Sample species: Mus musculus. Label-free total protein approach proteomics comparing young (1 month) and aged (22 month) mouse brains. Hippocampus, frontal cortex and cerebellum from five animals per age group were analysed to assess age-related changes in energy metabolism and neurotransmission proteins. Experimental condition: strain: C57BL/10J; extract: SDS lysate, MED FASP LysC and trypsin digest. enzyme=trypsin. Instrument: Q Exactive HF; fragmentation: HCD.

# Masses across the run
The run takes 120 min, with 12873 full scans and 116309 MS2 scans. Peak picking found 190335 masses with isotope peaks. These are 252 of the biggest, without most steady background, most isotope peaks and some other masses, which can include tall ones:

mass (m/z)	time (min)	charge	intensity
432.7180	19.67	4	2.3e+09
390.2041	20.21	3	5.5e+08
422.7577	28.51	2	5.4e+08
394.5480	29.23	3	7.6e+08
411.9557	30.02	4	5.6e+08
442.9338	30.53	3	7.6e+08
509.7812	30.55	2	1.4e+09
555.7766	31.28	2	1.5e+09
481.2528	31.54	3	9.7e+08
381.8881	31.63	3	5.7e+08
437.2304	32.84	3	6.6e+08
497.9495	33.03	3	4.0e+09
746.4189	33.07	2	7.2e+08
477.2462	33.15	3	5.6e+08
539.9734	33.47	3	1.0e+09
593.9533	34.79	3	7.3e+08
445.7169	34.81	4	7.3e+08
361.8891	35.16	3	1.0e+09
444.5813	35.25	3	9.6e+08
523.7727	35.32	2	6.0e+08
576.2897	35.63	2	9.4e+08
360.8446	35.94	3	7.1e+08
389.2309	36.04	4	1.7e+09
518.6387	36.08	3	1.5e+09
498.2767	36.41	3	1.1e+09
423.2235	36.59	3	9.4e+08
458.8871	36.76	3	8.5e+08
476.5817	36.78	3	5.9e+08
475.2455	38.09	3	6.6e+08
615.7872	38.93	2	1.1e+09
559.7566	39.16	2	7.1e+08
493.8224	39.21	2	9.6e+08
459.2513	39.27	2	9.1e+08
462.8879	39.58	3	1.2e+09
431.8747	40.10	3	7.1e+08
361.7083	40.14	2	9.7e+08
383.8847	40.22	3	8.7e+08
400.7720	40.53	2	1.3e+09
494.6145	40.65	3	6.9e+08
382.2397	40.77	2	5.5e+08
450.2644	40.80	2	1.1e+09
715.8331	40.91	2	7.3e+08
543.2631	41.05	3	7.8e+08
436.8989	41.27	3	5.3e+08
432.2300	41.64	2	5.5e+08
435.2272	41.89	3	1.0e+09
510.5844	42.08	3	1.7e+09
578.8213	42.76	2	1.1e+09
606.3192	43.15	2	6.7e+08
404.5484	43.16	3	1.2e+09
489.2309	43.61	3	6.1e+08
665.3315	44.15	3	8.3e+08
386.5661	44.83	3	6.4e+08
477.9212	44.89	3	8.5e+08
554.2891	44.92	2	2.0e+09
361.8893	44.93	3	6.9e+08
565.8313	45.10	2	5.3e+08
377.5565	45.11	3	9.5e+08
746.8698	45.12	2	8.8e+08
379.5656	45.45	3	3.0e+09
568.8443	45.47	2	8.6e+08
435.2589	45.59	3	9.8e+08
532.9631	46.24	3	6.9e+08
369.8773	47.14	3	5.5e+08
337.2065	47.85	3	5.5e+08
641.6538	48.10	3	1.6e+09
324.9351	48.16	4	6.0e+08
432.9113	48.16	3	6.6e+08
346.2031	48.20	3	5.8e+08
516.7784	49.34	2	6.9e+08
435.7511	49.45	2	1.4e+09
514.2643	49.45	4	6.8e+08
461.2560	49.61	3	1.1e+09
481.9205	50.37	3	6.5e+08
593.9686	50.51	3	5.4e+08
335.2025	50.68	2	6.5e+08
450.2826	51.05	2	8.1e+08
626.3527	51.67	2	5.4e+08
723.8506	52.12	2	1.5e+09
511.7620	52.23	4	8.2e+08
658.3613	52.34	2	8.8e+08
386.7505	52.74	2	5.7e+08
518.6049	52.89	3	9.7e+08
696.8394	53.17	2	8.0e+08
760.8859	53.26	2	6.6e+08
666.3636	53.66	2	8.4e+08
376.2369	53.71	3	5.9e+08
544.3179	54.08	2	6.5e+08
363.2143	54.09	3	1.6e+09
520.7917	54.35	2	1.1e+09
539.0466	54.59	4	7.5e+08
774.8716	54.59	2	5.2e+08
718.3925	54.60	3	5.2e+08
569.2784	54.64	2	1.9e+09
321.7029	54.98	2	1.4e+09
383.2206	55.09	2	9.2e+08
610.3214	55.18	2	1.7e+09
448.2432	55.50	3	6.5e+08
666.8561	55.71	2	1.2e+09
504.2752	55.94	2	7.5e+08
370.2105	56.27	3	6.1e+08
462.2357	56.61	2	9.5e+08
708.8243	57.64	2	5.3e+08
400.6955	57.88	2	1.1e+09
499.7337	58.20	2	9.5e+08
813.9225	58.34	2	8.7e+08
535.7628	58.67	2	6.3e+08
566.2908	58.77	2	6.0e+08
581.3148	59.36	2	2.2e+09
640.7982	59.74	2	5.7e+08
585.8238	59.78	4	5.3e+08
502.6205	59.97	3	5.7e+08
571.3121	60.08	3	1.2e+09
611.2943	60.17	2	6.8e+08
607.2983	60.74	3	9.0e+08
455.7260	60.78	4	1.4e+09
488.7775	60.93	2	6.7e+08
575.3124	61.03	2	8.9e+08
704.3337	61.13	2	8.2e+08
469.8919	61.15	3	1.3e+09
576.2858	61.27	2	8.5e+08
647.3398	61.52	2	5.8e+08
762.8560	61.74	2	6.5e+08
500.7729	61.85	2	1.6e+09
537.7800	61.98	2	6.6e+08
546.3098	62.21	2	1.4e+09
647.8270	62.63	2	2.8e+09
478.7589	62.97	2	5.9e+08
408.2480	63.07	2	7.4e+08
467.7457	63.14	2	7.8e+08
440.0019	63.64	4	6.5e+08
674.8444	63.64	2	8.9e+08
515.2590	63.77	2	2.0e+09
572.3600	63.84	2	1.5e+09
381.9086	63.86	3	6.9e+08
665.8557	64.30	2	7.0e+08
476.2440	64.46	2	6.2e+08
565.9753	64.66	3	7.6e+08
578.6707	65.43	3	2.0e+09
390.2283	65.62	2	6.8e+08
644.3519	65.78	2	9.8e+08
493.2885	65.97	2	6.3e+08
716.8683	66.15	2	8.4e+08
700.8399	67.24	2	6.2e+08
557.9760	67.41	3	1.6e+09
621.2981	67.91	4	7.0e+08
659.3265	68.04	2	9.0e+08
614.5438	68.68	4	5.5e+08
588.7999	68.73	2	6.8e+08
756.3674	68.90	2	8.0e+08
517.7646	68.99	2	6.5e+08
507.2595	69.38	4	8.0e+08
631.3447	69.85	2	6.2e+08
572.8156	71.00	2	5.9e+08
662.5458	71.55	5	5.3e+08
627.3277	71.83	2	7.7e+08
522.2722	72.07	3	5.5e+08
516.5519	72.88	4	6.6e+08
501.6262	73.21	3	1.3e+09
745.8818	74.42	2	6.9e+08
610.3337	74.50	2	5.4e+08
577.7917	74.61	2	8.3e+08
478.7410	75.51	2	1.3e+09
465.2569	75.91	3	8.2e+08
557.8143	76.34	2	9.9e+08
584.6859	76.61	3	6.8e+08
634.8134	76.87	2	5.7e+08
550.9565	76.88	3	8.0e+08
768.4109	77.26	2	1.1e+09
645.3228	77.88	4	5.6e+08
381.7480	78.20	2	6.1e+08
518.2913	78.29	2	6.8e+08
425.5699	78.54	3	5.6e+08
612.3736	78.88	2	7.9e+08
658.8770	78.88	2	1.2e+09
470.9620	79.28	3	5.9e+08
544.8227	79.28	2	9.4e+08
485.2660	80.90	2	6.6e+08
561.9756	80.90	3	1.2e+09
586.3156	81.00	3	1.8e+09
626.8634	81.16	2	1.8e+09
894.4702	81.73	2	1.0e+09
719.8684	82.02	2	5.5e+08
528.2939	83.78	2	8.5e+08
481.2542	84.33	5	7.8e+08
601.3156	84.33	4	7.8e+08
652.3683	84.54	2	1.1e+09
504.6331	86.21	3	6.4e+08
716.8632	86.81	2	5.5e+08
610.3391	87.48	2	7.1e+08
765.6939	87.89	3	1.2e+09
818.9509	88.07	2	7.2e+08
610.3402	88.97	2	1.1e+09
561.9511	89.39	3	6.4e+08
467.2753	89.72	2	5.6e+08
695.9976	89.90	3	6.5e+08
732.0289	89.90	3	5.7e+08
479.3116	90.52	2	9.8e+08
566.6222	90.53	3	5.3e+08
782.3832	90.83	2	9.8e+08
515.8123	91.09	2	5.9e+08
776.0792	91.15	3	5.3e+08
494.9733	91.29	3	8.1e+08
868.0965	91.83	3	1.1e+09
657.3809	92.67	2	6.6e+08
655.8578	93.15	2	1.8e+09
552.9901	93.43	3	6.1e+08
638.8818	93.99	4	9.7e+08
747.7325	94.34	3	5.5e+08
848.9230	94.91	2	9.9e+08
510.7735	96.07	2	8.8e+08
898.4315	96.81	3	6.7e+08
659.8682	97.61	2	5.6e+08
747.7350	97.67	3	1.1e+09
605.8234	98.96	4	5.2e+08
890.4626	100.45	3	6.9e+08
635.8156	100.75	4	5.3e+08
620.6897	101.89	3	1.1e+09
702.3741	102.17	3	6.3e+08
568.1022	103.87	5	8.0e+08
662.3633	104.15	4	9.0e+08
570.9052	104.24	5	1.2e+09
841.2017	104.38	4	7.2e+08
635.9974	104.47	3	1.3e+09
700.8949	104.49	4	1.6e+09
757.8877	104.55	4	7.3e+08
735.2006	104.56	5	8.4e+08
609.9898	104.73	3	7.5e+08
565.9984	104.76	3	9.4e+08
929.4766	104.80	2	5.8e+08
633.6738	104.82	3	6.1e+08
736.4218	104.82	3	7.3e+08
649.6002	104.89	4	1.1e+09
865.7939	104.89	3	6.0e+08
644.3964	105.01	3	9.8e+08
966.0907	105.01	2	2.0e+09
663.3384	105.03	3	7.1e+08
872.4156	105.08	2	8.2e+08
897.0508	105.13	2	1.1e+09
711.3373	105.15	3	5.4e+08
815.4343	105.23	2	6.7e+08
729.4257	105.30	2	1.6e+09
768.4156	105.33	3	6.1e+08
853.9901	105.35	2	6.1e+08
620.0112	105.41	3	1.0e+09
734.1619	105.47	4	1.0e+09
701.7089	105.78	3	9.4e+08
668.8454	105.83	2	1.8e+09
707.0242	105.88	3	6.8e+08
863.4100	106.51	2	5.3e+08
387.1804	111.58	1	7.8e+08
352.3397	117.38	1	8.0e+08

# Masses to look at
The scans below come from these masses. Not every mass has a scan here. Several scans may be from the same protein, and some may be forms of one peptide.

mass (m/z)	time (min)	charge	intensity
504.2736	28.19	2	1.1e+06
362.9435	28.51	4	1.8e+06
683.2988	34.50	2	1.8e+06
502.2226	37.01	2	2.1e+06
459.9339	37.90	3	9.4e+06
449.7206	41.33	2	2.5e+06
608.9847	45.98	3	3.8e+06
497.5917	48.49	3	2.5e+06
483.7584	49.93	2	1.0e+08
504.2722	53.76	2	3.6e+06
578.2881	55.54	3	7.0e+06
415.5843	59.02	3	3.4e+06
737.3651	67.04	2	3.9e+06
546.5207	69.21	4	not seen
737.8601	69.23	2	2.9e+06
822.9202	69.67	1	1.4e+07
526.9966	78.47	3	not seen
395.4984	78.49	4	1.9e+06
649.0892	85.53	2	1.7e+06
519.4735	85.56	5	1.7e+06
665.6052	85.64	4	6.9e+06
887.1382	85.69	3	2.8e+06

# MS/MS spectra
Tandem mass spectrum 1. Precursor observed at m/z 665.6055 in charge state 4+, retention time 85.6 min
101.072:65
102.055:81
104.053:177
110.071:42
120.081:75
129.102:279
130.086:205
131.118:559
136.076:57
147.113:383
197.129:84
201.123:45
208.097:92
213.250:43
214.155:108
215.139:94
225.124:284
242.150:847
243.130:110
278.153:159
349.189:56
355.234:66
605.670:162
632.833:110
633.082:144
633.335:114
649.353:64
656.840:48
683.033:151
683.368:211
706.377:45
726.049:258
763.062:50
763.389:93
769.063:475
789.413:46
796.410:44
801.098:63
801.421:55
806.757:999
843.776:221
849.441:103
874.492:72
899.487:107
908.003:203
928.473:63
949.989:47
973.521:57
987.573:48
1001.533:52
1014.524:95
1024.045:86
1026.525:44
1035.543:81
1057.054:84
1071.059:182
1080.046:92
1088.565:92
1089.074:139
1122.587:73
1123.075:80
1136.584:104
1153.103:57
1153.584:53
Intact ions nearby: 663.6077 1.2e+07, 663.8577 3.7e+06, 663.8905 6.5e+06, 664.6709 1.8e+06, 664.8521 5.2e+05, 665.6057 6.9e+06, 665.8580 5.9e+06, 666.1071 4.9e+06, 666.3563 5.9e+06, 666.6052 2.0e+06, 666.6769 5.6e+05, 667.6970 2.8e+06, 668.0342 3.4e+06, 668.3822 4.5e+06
Fragment ions: 101.072 = Imm-Q, 102.055 = Imm-E, 104.053 = Imm-M, 129.102 = y(1)-H2O, 130.086 = y(1)-NH3, 136.076 = Imm-Y, 147.113 = y(1), 197.129 = int VP, 214.155 = a(2), 215.139 = int IT, 225.124 = b(2)-NH3, 242.150 = b(2), 278.153 = y(2), 349.189 = y(3), 355.234 = b(3), 605.670 = y(16)³⁺, 649.353 = y(17)³⁺, 683.033 = y(18)³⁺, 683.368 = y(18)³⁺ iso1, 726.049 = y(19)³⁺, 769.063 = y(20)³⁺, 789.413 = y(7), 806.757 = y(21)³⁺, 849.441 = y(22)³⁺, 899.487 = y(16)-NH3²⁺, 908.003 = y(16)²⁺, 973.521 = y(17)²⁺, 1024.045 = y(18)²⁺, 1080.046 = y(19)-NH3²⁺, 1088.565 = y(19)²⁺, 1089.074 = y(19)²⁺ iso1
Best match: LQLEETMPSPYGRRIVPEITAMK
Confidence: 99%
Source protein: DNA topoisomerase 2-beta (Top2b, Q64511)

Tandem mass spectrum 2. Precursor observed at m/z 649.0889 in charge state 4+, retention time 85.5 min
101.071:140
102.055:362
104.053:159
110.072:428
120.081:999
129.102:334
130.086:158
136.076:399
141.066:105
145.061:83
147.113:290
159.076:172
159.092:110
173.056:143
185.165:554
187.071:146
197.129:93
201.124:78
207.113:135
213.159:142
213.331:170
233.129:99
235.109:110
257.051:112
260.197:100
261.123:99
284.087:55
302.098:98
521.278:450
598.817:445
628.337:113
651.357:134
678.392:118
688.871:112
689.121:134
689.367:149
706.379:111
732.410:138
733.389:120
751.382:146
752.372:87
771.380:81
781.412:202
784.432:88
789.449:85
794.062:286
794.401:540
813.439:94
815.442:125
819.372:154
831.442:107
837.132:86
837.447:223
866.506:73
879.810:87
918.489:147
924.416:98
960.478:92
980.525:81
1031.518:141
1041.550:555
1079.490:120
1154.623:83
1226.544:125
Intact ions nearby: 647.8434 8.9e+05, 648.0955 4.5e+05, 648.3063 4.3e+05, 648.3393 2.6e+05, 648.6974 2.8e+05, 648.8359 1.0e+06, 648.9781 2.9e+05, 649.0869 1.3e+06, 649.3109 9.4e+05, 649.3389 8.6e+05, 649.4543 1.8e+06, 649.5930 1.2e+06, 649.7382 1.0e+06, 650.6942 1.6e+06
Fragment ions: 102.055 = Imm-E, 104.053 = Imm-M, 110.072 = Imm-H, 120.081 = Imm-F, 129.102 = y(1)-H2O, 130.086 = y(1)-NH3, 136.076 = Imm-Y, 147.113 = y(1), 185.165 = a(2), 213.159 = b(2), 233.129 = int PY-CO, 261.123 = int PY, 521.278 = y(8)²⁺, 651.357 = y(10)²⁺, 678.392 = y(5), 781.412 = y(12)²⁺, 794.062 = y(19)³⁺, 794.401 = y(19)³⁺ iso1, 813.439 = b(7)-H2O, 815.442 = y(6), 831.442 = b(7), 960.478 = b(8), 1031.518 = b(9), 1041.550 = y(8), 1154.623 = y(9)
Best match: VIETRTMEAPYFLPEHIFRDK selected as M+1
Confidence: 99%
Source protein: Protein EFR3 homolog A (Efr3a, Q8BG67)

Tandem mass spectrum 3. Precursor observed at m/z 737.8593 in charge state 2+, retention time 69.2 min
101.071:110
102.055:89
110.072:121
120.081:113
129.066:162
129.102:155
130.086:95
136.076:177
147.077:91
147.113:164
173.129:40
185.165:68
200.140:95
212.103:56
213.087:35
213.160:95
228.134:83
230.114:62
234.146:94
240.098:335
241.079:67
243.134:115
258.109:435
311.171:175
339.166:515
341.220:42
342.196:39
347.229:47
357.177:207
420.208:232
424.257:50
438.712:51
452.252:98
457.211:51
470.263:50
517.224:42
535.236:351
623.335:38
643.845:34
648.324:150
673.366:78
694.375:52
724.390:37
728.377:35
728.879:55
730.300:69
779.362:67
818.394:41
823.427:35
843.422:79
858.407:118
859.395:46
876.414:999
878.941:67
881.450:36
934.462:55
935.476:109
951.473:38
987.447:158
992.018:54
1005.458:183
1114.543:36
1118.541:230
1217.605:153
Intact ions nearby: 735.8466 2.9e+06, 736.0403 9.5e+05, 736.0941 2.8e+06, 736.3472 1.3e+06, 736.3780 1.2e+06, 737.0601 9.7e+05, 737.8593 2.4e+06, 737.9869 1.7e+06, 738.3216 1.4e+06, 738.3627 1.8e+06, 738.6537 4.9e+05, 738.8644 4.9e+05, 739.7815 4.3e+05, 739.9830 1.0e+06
Fragment ions: 101.071 = Imm-Q, 102.055 = a(1), 129.102 = y(1)-H2O, 130.086 = y(1)-NH3, 147.113 = y(1), 185.165 = int VL-CO, 200.140 = int QV-CO, 213.160 = int VL, 228.134 = int QV, 230.114 = a(2), 240.098 = b(2)-H2O, 241.079 = b(2)-NH3, 243.134 = int LE, 258.109 = b(2), 339.166 = b(3)-H2O, 341.220 = int QVL, 357.177 = b(3), 420.208 = y(4), 438.712 = y(8)²⁺, 452.252 = b(4)-H2O, 457.211 = int PMLN[Deamidated], 470.263 = b(4), 517.224 = y(5)-H2O, 535.236 = y(5), 648.324 = y(6), 779.362 = y(7), 858.407 = y(8)-H2O, 859.395 = y(8)-NH3, 876.414 = y(8), 987.447 = y(9)-H2O, 1005.458 = y(9), 1118.541 = y(10), 1217.605 = y(11)
Best match: EQVLEPMLN[Deamidated]GTDK
Confidence: 99%
Source protein: DNA topoisomerase 2-beta (Top2b, Q64511)

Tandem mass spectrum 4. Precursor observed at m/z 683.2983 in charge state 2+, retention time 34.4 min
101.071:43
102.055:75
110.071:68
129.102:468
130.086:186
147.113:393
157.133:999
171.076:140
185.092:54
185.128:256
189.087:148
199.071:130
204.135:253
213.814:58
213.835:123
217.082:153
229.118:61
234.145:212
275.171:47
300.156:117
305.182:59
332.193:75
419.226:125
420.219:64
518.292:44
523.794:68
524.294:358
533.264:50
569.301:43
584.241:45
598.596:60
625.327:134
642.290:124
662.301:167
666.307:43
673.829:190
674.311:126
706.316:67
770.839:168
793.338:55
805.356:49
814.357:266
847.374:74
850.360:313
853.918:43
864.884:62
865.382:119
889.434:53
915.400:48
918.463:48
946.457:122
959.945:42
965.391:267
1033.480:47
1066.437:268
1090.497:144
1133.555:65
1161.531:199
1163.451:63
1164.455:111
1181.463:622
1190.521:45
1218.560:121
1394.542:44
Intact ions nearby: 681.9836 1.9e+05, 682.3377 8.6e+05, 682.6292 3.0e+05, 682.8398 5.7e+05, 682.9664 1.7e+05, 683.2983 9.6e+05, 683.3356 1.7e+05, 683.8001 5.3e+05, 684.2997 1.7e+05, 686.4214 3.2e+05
Fragment ions: 101.071 = Imm-Q, 102.055 = Imm-E, 129.102 = y(1)-H2O, 130.086 = y(1)-NH3, 147.113 = y(1), 157.133 = a(2), 185.128 = b(2), 189.087 = int DT-CO, 199.071 = int DT-H2O, 217.082 = int DT, 229.118 = int ID, 300.156 = b(3), 533.264 = y(4), 662.301 = y(5), 793.338 = y(6), 850.360 = y(7), 965.391 = y(8), 1066.437 = y(9), 1163.451 = y(10)-H2O, 1181.463 = y(10)
Best match: AIDTN[Deamidated]GMEEQEK
Confidence: 99%
Source protein: Protein EFR3 homolog A (Efr3a, Q8BG67)

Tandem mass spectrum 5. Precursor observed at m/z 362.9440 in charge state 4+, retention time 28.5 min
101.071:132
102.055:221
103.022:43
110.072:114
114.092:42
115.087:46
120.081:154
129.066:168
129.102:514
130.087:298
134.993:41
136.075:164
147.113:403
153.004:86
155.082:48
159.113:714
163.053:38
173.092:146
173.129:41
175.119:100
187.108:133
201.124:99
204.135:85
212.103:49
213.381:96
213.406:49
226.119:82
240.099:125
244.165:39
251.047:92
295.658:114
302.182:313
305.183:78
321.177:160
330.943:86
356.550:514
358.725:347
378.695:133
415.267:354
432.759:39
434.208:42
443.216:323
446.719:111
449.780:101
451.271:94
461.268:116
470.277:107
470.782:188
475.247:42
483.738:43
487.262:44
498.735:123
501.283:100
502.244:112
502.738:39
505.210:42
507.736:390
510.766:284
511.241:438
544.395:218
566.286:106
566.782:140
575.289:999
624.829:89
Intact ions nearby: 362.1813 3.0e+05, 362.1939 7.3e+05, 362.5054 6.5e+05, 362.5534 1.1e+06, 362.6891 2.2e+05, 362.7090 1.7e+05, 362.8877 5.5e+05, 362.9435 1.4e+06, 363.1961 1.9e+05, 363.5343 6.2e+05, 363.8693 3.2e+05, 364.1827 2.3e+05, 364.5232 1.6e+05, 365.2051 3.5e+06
Fragment ions: 102.055 = Imm-E, 129.102 = y(1)-H2O, 130.087 = y(1)-NH3, 147.113 = y(1), 173.129 = a(2), 201.124 = b(2), 475.247 = y(7)²⁺, 510.766 = y(8)²⁺, 566.286 = y(9)-H2O²⁺, 575.289 = y(9)²⁺
Best match: LSVEAREEMTRK
Confidence: 90%
Source protein: Neuroblastoma amplified sequence (Nbas, E9Q411)

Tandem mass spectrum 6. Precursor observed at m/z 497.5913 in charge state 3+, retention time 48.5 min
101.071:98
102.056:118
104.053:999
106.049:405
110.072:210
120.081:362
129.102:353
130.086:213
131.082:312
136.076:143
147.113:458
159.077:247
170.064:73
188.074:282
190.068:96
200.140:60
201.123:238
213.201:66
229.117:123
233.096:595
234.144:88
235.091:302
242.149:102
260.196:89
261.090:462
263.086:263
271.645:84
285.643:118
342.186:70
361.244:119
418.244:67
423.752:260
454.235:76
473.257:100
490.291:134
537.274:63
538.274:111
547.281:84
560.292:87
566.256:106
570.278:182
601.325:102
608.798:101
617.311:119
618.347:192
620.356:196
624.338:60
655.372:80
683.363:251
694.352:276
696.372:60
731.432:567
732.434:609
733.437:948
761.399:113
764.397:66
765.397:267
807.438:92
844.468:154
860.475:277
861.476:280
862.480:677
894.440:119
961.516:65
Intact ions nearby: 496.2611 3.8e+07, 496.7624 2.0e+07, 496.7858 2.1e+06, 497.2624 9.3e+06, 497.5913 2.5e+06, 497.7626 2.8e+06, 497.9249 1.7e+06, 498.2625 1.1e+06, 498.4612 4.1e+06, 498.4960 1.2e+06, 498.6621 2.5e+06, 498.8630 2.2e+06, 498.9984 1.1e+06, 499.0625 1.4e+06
Fragment ions: 110.072 = Imm-H, 129.102 = y(1)-H2O, 130.086 = y(1)-NH3, 131.082 = a(2), 136.076 = Imm-Y, 147.113 = y(1), 159.077 = b(2), 234.144 = y(2), 560.292 = y(10)²⁺, 608.798 = y(11)-NH3²⁺, 617.311 = y(11)²⁺, 624.338 = y(5), 761.399 = y(6), 961.516 = y(8)
Best match: SAVNSASIHNYLSK
Confidence: 99%
Source protein: Neuroblastoma amplified sequence (Nbas, E9Q411)

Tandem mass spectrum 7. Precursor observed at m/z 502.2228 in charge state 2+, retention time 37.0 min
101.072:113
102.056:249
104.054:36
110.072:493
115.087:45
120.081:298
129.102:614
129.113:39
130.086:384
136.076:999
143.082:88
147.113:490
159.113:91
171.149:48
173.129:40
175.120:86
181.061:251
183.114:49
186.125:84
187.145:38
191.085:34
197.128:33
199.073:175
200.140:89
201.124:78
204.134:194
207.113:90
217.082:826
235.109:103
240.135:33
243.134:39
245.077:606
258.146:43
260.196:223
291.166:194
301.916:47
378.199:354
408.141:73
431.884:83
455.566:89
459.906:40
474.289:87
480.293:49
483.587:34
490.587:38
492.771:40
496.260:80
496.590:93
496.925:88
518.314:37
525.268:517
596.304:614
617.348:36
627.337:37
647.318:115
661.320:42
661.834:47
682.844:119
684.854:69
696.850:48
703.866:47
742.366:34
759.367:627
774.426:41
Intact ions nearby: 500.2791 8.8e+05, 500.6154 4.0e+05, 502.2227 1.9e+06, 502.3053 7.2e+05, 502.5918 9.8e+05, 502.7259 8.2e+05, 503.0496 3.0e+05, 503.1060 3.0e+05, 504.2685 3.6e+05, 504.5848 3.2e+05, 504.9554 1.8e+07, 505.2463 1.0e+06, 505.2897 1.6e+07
Fragment ions: 102.056 = Imm-E, 120.081 = Imm-F, 129.102 = y(1)-H2O, 130.086 = y(1)-NH3, 136.076 = Imm-Y, 147.113 = y(1), 186.125 = y(2)-H2O, 204.134 = y(2), 207.113 = int YA-CO, 217.082 = a(2), 235.109 = int YA, 245.077 = b(2), 291.166 = y(3), 378.199 = y(4), 408.141 = b(3), 525.268 = y(5), 596.304 = y(6), 759.367 = y(7)
Best match: DEYAFSSGK
Confidence: 99%
Source protein: DNA topoisomerase 2-beta (Top2b, Q64511)

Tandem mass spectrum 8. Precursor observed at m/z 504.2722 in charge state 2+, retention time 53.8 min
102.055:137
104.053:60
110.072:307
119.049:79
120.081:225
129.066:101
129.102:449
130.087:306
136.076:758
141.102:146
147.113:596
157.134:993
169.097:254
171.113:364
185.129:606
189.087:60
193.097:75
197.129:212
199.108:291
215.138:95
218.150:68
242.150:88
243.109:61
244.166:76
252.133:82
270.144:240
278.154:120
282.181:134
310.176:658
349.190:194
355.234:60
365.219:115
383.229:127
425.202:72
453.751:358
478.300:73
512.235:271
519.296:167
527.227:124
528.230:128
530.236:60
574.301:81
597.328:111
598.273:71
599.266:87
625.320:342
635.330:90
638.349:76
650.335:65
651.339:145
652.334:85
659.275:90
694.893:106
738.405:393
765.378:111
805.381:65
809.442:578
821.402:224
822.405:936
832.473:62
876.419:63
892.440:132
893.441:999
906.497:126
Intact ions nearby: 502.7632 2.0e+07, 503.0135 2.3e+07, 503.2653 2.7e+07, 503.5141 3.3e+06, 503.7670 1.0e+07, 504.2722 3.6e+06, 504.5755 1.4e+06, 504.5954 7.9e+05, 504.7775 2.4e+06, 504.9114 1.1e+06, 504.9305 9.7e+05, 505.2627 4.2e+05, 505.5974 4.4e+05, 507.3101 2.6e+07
Fragment ions: 129.102 = y(1)-H2O, 130.087 = y(1)-NH3, 136.076 = Imm-Y, 141.102 = int PA-CO, 147.113 = y(1), 157.134 = int AL-CO, 169.097 = int PA, 171.113 = a(2), 185.129 = int AL, 199.108 = b(2), 242.150 = a(3), 252.133 = b(3)-H2O, 270.144 = b(3), 282.181 = int PAL, 310.176 = y(2), 355.234 = a(4), 365.219 = b(4)-H2O, 383.229 = b(4), 425.202 = y(3), 453.751 = y(8)²⁺, 478.300 = b(5)-H2O, 512.235 = y(4), 597.328 = int PALISD, 625.320 = y(5), 738.405 = y(6), 809.442 = y(7), 906.497 = y(8)
Best match: TPALISDYK
Confidence: 90%
Source protein: DNA topoisomerase 2-beta (Top2b, Q64511)

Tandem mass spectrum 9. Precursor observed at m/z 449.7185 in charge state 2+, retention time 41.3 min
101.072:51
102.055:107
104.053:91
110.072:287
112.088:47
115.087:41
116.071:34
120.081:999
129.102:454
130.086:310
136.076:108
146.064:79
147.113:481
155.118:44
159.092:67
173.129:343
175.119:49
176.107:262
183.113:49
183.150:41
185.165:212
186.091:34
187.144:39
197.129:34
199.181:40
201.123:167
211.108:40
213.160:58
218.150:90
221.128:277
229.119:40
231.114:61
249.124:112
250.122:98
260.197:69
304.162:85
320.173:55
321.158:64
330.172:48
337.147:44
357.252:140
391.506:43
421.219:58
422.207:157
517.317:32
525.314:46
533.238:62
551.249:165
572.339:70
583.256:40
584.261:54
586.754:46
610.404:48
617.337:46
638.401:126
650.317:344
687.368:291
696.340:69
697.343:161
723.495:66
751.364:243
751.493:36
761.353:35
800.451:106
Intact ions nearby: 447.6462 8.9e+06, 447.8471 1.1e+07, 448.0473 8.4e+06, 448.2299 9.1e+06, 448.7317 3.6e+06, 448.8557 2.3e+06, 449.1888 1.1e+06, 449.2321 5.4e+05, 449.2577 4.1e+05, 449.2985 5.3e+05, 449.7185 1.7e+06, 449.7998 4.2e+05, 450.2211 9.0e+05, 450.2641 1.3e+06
Fragment ions: 102.055 = Imm-E, 120.081 = Imm-F, 129.102 = y(1)-H2O, 130.086 = y(1)-NH3, 147.113 = y(1), 173.129 = int TV-CO, 183.113 = int TV-H2O, 201.123 = int TV, 211.108 = int VE-H2O, 221.128 = a(2), 229.119 = int VE, 231.114 = b(2)-H2O, 249.124 = b(2), 250.122 = y(2), 321.158 = y(3), 422.207 = y(4), 533.238 = y(5)-H2O, 551.249 = y(5), 650.317 = y(6), 751.364 = y(7)
Best match: FTVETACK
Confidence: 90%
Source protein: DNA topoisomerase 2-beta (Top2b, Q64511)
Probably mixed in: VLDSGAPIK/2 at m/z 450.26, with 213.160 = b(2), 260.197 = y(2), 357.252 = y(3), 572.339 = y(6), 687.368 = y(7), 800.451 = y(8)

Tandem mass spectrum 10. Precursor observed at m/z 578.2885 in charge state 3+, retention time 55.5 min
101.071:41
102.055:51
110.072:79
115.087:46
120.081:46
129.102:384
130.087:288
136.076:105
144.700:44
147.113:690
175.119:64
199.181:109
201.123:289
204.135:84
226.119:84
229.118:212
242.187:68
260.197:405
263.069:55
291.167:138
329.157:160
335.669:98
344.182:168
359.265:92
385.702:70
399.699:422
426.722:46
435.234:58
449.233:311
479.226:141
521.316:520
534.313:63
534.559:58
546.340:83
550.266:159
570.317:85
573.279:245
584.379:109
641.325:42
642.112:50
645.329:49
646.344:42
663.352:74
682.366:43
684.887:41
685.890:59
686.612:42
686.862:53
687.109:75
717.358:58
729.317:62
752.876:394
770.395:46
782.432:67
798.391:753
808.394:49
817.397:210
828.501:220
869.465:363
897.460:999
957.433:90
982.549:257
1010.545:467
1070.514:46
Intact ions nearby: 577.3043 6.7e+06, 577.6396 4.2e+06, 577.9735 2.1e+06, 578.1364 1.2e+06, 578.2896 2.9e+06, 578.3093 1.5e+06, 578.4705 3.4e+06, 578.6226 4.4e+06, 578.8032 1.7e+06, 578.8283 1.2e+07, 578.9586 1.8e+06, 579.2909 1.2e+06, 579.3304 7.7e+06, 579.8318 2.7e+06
Fragment ions: 101.071 = Imm-Q, 102.055 = Imm-E, 129.102 = y(1)-H2O, 130.087 = y(1)-NH3, 147.113 = y(1), 201.123 = a(2), 204.135 = y(2), 229.118 = b(2), 291.167 = y(3), 479.226 = y(5), 550.266 = y(6), 663.352 = y(7), 717.358 = y(13)²⁺, 752.876 = y(14)²⁺, 808.394 = y(15)-H2O²⁺, 817.397 = y(15)²⁺, 957.433 = b(8), 1070.514 = b(9)
Best match: VEAQEREDILAGMSGK
Confidence: 99%
Source protein: DNA topoisomerase 2-beta (Top2b, Q64511)

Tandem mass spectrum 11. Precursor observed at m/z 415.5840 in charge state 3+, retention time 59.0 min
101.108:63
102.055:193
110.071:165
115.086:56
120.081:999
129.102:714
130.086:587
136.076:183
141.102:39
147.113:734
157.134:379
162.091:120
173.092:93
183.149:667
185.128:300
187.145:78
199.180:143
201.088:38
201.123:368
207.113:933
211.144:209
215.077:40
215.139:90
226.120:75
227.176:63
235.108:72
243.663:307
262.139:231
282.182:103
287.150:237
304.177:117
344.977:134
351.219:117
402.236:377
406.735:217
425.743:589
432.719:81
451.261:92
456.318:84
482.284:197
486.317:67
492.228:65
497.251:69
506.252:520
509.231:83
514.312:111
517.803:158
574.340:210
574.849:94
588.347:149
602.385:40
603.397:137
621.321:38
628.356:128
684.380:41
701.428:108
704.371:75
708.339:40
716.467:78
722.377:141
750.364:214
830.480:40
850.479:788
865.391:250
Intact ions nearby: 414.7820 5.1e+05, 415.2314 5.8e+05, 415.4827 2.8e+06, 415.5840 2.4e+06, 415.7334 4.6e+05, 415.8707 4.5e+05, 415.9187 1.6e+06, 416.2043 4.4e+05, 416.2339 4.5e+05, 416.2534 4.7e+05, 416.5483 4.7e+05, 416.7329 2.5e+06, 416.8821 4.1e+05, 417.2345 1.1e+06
Fragment ions: nothing assigned
Best match: unknown

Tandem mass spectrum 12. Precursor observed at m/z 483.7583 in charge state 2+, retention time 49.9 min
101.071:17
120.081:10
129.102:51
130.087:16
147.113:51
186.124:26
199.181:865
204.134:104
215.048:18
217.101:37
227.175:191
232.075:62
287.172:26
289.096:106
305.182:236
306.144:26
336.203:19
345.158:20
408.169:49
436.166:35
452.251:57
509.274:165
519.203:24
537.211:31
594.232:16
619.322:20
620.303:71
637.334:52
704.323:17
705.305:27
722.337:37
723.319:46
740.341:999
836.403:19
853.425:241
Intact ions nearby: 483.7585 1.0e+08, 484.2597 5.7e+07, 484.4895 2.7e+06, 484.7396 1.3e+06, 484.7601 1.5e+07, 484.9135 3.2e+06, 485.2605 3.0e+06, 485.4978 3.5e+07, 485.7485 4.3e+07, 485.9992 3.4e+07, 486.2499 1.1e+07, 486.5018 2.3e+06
Fragment ions: 101.071 = Imm-Q, 120.081 = Imm-F, 129.102 = y(1)-H2O, 130.087 = y(1)-NH3, 147.113 = y(1), 186.124 = y(2)-H2O, 199.181 = a(2), 204.134 = y(2), 217.101 = int IC, 227.175 = b(2), 232.075 = int CQ, 287.172 = y(3)-H2O, 289.096 = int CQG, 305.182 = y(3), 306.144 = int GFT, 345.158 = int ICQ, 436.166 = int CQGF, 452.251 = y(4), 509.274 = y(5), 619.322 = y(6)-H2O, 620.303 = y(6)-NH3, 637.334 = y(6), 722.337 = y(7)-H2O, 723.319 = y(7)-NH3, 740.341 = y(7), 836.403 = y(8)-NH3, 853.425 = y(8)
Best match: IICQGFTGK
Confidence: 99%
Source protein: Succinate--CoA ligase [ADP/GDP-forming] subunit alpha, mitochondrial (Suclg1, Q9WUM5)

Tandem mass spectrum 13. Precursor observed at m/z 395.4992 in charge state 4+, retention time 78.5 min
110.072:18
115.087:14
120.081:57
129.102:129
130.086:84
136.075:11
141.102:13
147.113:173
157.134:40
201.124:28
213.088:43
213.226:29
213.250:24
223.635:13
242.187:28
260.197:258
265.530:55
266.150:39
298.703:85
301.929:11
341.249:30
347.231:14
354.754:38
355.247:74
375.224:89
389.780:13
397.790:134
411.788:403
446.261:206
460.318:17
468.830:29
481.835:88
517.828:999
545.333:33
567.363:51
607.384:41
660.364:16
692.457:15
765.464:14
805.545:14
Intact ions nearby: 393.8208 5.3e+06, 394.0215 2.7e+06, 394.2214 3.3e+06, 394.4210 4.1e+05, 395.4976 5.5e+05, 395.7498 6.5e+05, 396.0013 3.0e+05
Fragment ions: 129.102 = y(1)-H2O, 130.086 = y(1)-NH3, 147.113 = y(1), 213.088 = int PD, 223.635 = y(4)²⁺, 242.187 = y(2)-H2O, 260.197 = y(2), 298.703 = b(5)²⁺, 355.247 = b(6)²⁺, 375.224 = y(3), 411.788 = b(7)²⁺, 446.261 = y(4), 460.318 = b(8)²⁺, 517.828 = b(9)²⁺, 545.333 = y(5), 567.363 = b(10)²⁺, 660.364 = y(6), 692.457 = b(6)-NH3, 805.545 = b(7)-NH3
Best match: LRGIRIIPDVADLK
Confidence: 99%
Source protein: Protein EFR3 homolog A (Efr3a, Q8BG67)

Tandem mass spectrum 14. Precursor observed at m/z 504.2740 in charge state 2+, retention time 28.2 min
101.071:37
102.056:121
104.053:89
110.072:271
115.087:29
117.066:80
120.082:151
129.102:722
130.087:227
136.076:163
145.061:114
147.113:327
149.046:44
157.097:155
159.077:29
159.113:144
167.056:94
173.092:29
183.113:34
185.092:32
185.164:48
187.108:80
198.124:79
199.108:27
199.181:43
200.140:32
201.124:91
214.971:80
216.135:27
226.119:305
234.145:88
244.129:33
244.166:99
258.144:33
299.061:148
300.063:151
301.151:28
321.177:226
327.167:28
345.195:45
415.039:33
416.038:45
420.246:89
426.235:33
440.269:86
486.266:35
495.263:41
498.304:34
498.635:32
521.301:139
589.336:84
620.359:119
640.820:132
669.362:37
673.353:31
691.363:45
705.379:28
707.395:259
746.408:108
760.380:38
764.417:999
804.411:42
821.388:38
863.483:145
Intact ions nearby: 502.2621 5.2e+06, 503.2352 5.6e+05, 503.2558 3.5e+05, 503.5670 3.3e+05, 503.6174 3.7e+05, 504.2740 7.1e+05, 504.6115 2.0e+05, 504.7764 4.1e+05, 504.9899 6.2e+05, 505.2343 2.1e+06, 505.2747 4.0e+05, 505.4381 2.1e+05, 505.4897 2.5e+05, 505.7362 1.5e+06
Fragment ions: 117.066 = a(2), 129.102 = y(1)-H2O, 130.087 = y(1)-NH3, 145.061 = b(2), 147.113 = y(1), 157.097 = int VG, 159.113 = int SV-CO, 183.113 = int VT-H2O, 187.108 = int SV, 201.124 = int VT, 216.135 = a(3), 226.119 = b(3)-H2O, 234.145 = y(2), 244.129 = b(3), 301.151 = b(4), 321.177 = y(3), 345.195 = y(7)-H2O²⁺, 420.246 = y(4), 495.263 = precursor-H2O²⁺, 620.359 = y(6), 669.362 = b(8)-H2O, 707.395 = y(7), 746.408 = y(8)-H2O, 764.417 = y(8), 863.483 = y(9)
Best match: GSVGSVTVSSK
Confidence: 99%
Source protein: Protein EFR3 homolog A (Efr3a, Q8BG67)

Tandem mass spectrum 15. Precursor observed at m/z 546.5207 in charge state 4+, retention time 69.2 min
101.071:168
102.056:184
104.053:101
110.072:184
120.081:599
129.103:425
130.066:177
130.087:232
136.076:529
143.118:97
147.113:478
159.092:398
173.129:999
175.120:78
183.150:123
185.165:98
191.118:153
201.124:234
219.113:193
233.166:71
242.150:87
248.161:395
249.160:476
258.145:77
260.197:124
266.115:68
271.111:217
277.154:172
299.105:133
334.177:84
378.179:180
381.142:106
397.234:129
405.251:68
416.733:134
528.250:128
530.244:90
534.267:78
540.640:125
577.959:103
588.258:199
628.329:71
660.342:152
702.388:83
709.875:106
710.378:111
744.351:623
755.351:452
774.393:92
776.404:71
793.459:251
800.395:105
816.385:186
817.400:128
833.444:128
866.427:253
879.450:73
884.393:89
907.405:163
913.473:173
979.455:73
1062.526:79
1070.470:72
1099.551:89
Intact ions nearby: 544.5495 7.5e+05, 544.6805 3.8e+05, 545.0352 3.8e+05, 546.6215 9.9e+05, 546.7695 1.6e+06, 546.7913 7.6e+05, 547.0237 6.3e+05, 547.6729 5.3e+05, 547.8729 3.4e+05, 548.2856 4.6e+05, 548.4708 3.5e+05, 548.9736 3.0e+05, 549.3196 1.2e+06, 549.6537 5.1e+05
Fragment ions: 101.071 = Imm-Q, 102.056 = Imm-E, 104.053 = Imm-M, 110.072 = Imm-H, 129.103 = y(1)-H2O, 130.087 = y(1)-NH3, 147.113 = y(1), 159.092 = Imm-W, 173.129 = a(2), 201.124 = b(2), 378.179 = y(6)²⁺, 530.244 = y(4), 755.351 = y(6), 884.393 = y(7), 1070.470 = y(8)
Best match: TVNDELRATIWEPQHMDK
Confidence: 90%
Source protein: Protein EFR3 homolog A (Efr3a, Q8BG67)

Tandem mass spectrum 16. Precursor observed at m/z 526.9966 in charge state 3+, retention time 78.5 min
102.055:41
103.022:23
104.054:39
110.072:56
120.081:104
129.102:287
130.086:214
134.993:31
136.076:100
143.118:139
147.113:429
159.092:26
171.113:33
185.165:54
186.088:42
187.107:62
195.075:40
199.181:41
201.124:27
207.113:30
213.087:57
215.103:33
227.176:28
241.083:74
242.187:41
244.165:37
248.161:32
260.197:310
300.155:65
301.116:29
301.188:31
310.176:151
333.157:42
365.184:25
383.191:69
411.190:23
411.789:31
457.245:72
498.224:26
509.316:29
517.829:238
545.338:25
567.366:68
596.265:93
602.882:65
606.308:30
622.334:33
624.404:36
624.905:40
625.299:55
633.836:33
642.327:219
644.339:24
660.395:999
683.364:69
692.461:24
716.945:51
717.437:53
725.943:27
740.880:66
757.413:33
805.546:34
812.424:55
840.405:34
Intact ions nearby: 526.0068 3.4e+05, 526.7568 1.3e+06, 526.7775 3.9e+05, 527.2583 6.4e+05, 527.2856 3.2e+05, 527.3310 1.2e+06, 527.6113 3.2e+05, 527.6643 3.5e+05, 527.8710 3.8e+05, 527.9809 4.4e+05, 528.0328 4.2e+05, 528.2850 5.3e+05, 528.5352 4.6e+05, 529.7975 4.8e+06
Same neutral mass as scan 13, in a different charge state and at about the same time. The peaks in common include that scan's b(7)²⁺, b(9)²⁺, b(10)²⁺, y(1), y(2) and y(5).
Fragment ions: 129.102 = y(1)-H2O, 130.086 = y(1)-NH3, 143.118 = int GI-CO, 147.113 = y(1), 171.113 = int GI, 187.107 = int DV-CO, 199.181 = int II-CO, 213.087 = int PD, 215.103 = int DV, 227.176 = int II, 242.187 = y(2)-H2O, 260.197 = y(2), 300.155 = int ADL, 383.191 = int PDVA, 411.789 = b(7)²⁺, 498.224 = int PDVAD, 509.316 = b(9)-NH3²⁺, 517.829 = b(9)²⁺, 545.338 = y(5), 567.366 = b(10)²⁺, 602.882 = b(11)²⁺, 660.395 = b(12)²⁺, 692.461 = b(6)-NH3, 716.945 = b(13)²⁺, 757.413 = y(7), 805.546 = b(7)-NH3
Best match: LRGIRIIPDVADLK
Confidence: 90%
Source protein: Protein EFR3 homolog A (Efr3a, Q8BG67)

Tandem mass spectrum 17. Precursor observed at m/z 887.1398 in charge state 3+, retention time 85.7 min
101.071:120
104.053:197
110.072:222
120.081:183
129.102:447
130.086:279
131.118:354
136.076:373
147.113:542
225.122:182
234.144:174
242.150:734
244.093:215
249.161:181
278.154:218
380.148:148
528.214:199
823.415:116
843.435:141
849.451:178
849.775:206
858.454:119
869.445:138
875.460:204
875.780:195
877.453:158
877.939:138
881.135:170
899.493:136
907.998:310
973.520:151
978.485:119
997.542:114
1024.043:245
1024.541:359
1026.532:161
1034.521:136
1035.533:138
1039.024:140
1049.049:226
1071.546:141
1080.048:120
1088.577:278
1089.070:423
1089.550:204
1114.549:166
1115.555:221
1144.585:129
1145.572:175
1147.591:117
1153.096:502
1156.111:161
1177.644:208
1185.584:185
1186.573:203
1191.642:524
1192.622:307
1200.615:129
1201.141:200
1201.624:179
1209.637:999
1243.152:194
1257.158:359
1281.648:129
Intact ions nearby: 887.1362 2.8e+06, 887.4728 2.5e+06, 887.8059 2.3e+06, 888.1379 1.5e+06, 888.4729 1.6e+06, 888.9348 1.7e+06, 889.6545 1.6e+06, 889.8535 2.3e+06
The same neutral mass as scan 1, at another charge and at about the same time. The peaks in common include that scan's b(2), y(1), y(2), y(16)²⁺, y(17)²⁺, y(18)²⁺ and y(19)²⁺.
Fragment ions: 101.071 = Imm-Q, 104.053 = Imm-M, 129.102 = y(1)-H2O, 130.086 = y(1)-NH3, 136.076 = Imm-Y, 147.113 = y(1), 225.122 = b(2)-NH3, 242.150 = b(2), 278.154 = y(2), 877.453 = b(15)-H2O²⁺, 877.939 = b(15)-NH3²⁺, 881.135 = precursor-H2O³⁺, 899.493 = y(16)-NH3²⁺, 907.998 = y(16)²⁺, 973.520 = y(17)²⁺, 1024.043 = y(18)²⁺, 1024.541 = y(18)²⁺ iso1, 1049.049 = b(18)²⁺, 1080.048 = y(19)-NH3²⁺, 1088.577 = y(19)²⁺, 1089.070 = y(19)²⁺ iso1, 1144.585 = y(20)-NH3²⁺, 1147.591 = b(20)-NH3²⁺, 1153.096 = y(20)²⁺, 1156.111 = b(20)²⁺, 1191.642 = b(21)²⁺, 1200.615 = y(21)-H2O²⁺, 1209.637 = y(21)²⁺, 1257.158 = b(22)²⁺
Best match: LQLEETMPSPYGRRIVPEITAMK
Confidence: 90%
Source protein: DNA topoisomerase 2-beta (Top2b, Q64511)

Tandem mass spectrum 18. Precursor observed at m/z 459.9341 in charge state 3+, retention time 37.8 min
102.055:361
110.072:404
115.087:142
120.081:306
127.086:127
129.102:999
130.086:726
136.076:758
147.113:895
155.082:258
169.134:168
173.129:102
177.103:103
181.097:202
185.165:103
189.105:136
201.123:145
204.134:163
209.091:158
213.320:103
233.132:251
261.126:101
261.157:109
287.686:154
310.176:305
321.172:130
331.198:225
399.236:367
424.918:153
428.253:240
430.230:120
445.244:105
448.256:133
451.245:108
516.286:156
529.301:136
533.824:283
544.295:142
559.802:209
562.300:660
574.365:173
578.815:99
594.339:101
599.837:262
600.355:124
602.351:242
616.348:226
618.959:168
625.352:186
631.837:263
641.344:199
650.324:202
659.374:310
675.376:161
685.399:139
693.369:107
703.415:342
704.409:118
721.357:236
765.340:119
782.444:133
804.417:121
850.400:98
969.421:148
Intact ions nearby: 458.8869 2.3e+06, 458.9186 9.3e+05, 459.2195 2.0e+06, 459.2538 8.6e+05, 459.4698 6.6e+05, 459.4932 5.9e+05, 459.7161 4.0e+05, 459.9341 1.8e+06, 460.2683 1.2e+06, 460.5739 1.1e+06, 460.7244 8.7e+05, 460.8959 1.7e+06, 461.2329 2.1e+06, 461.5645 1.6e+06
Fragment ions: 102.055 = Imm-E, 127.086 = b(2)-NH3²⁺, 129.102 = y(1)-H2O, 130.086 = y(1)-NH3, 136.076 = Imm-Y, 147.113 = y(1), 287.686 = y(5)²⁺, 399.236 = b(3), 516.286 = b(8)²⁺, 544.295 = b(4)-H2O, 562.300 = b(4), 574.365 = y(5), 602.351 = y(10)-H2O²⁺, 616.348 = b(10)²⁺, 675.376 = b(5), 685.399 = y(6)-H2O, 703.415 = y(6), 804.417 = b(6)
Best match: RIEYIEARVTK
Confidence: 99%
Source protein: Protein BRICK1 (Brk1, Q91VR8)

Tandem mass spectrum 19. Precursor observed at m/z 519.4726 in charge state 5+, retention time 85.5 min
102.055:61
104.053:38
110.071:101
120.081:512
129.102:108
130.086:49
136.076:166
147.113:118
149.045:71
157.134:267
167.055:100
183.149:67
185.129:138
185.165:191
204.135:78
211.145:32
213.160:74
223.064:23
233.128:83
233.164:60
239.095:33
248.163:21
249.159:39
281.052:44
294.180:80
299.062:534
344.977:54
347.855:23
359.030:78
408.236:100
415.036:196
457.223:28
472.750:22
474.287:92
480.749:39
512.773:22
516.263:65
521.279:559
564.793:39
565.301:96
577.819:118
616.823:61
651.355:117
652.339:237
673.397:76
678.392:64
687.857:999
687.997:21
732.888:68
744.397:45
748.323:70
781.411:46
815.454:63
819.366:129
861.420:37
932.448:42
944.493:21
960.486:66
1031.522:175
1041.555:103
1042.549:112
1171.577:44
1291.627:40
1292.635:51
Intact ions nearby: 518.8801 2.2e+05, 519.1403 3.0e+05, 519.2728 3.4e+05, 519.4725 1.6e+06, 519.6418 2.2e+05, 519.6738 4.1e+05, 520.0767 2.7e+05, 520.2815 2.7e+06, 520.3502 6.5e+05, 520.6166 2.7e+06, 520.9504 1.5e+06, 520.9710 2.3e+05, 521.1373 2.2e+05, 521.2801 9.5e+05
Fragment ions: 102.055 = Imm-E, 104.053 = Imm-M, 110.071 = Imm-H, 120.081 = Imm-F, 129.102 = y(1)-H2O, 130.086 = y(1)-NH3, 136.076 = Imm-Y, 147.113 = y(1), 183.149 = int LP-CO, 185.165 = a(2), 211.145 = int LP, 213.160 = b(2), 347.855 = y(8)³⁺, 408.236 = y(6)²⁺, 472.750 = y(7)²⁺, 480.749 = b(8)²⁺, 512.773 = y(8)-NH3²⁺, 516.263 = b(9)²⁺, 521.279 = y(8)²⁺, 564.793 = b(10)²⁺, 565.301 = y(4), 577.819 = y(9)²⁺, 651.355 = y(10)²⁺, 678.392 = y(5), 732.888 = y(11)²⁺, 781.411 = y(12)²⁺, 815.454 = y(6), 944.493 = y(7), 960.486 = b(8), 1031.522 = b(9), 1041.555 = y(8), 1042.549 = y(8) iso1, 1291.627 = b(11), 1292.635 = b(11) iso1
Best match: VIETRTMEAPYFLPEHIFRDK selected as M+1
Confidence: 99%
Source protein: Protein EFR3 homolog A (Efr3a, Q8BG67)

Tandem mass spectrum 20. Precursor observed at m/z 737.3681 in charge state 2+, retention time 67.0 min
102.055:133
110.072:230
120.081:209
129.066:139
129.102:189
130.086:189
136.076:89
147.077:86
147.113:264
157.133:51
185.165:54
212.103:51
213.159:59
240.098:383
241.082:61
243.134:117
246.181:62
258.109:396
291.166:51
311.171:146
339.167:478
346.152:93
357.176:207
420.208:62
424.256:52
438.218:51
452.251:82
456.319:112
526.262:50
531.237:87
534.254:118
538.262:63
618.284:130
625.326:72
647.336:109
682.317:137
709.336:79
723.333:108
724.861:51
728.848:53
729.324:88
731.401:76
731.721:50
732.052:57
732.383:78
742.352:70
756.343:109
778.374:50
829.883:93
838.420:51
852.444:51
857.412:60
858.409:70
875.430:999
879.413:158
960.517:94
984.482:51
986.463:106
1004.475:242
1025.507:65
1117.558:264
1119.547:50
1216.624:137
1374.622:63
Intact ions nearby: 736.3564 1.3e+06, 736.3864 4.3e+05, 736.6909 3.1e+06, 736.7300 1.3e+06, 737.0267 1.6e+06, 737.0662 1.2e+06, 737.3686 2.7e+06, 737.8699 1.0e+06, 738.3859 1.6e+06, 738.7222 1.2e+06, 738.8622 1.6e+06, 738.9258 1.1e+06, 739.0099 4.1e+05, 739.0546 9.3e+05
Against scan 3, the neutral mass is about 0.98 Da lighter. The peaks in common include that scan's b(2), b(3), y(1) and y(4). Moved by the same mass, divided by the ion's charge: that scan's y(5) to 534.254, y(6) to 647.336, y(7) to 778.374, y(8) to 875.430, y(8)²⁺ to 438.218.
Fragment ions: 102.055 = a(1), 129.102 = y(1)-H2O, 130.086 = y(1)-NH3, 147.113 = y(1), 185.165 = int VL-CO, 213.159 = int VL, 240.098 = b(2)-H2O, 241.082 = b(2)-NH3, 243.134 = int LE, 258.109 = b(2), 339.167 = b(3)-H2O, 357.176 = b(3), 420.208 = y(4), 438.218 = y(8)²⁺, 452.251 = b(4)-H2O, 534.254 = y(5), 647.336 = y(6), 728.848 = precursor-NH3²⁺, 778.374 = y(7), 857.412 = y(8)-H2O, 858.409 = y(8)-NH3, 875.430 = y(8), 986.463 = y(9)-H2O, 1004.475 = y(9), 1117.558 = y(10), 1216.624 = y(11)
Best match: EQVLEPMLNGTDK
Confidence: 99%
Source protein: DNA topoisomerase 2-beta (Top2b, Q64511)

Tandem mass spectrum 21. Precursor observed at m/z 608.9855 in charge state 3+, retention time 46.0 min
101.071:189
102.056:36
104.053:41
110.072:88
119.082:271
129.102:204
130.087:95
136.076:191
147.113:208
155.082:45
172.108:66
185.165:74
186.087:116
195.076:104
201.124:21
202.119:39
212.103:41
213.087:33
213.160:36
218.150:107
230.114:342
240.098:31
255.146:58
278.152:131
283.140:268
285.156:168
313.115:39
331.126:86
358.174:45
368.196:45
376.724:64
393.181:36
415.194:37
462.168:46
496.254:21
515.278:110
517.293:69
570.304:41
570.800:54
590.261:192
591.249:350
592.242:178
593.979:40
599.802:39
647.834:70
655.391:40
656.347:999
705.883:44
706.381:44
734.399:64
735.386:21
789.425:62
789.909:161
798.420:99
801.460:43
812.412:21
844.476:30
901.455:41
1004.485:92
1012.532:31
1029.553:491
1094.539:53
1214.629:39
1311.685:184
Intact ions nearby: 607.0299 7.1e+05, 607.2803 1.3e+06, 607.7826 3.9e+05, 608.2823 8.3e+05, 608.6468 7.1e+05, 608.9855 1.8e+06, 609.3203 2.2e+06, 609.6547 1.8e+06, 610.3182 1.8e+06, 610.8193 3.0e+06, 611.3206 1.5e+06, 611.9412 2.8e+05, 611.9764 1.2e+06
Fragment ions: 101.071 = Imm-Q, 102.056 = Imm-E, 104.053 = Imm-M, 129.102 = y(1)-H2O, 130.087 = y(1)-NH3, 147.113 = y(1), 155.082 = int PG, 186.087 = int QG, 201.124 = y(2)-NH3, 202.119 = a(2), 212.103 = b(2)-H2O, 213.087 = b(2)-NH3, 218.150 = y(2), 230.114 = b(2), 283.140 = int PGQ, 285.156 = int QGV, 358.174 = b(3), 415.194 = b(4), 496.254 = b(5)-H2O, 515.278 = y(9)²⁺, 570.304 = y(10)-H2O²⁺, 570.800 = y(10)-NH3²⁺, 647.834 = y(12)-NH3²⁺, 656.347 = y(12)²⁺, 705.883 = y(13)²⁺, 706.381 = y(13)²⁺ iso1, 734.399 = y(14)²⁺, 789.909 = y(15)-NH3²⁺, 798.420 = y(15)²⁺, 801.460 = y(7), 1012.532 = y(9)-NH3, 1029.553 = y(9), 1214.629 = y(11), 1311.685 = y(12)
Best match: TQQGVPGQPMNLRAEAK
Confidence: 99%
Source protein: Receptor-type tyrosine-protein phosphatase S (Ptprs, B0V2N1)

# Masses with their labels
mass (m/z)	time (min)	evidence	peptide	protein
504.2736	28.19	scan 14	GSVGSVTVSSK	Efr3a
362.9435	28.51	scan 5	LSVEAREEMTRK	Nbas
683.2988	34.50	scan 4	AIDTN[Deamidated]GMEEQEK	Efr3a
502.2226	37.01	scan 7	DEYAFSSGK	Top2b
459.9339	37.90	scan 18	RIEYIEARVTK	Brk1
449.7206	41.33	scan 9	FTVETACK	Top2b
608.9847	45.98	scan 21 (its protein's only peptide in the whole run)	TQQGVPGQPMNLRAEAK	Ptprs (rests on one peptide)
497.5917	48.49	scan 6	SAVNSASIHNYLSK	Nbas
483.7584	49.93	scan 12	IICQGFTGK	Suclg1
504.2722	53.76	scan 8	TPALISDYK	Top2b
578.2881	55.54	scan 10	VEAQEREDILAGMSGK	Top2b
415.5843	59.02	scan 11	not assigned	-
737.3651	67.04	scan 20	EQVLEPMLNGTDK	Top2b
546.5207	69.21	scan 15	TVNDELRATIWEPQHMDK	Efr3a
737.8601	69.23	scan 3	EQVLEPMLN[Deamidated]GTDK	Top2b
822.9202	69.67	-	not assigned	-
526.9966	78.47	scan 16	LRGIRIIPDVADLK	Efr3a
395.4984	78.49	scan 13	LRGIRIIPDVADLK	Efr3a
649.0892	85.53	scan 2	VIETRTMEAPYFLPEHIFRDK selected as M+1	Efr3a
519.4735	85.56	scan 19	VIETRTMEAPYFLPEHIFRDK selected as M+1	Efr3a
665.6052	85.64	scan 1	LQLEETMPSPYGRRIVPEITAMK	Top2b
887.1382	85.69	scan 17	LQLEETMPSPYGRRIVPEITAMK	Top2b

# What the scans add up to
- Scans 1, 3, 7, 8, 9, 10, 17 and 20: 6 peptides of DNA topoisomerase 2-beta (Top2b, Q64511). These scans cover residues 186-193, 946-967, 1187-1202, 1216-1238 and 1406-1414 of its 1612 residues.
- Scans 2, 4, 13, 14, 15, 16 and 19: 5 peptides of Protein EFR3 homolog A (Efr3a, Q8BG67). These scans cover residues 179-196, 359-369, 494-507, 622-642 and 732-743 of its 819 residues.
- Scans 5 and 6: 2 peptides of Neuroblastoma amplified sequence (Nbas, E9Q411). These scans cover residues 563-576 and 1894-1905 of its 2356 residues.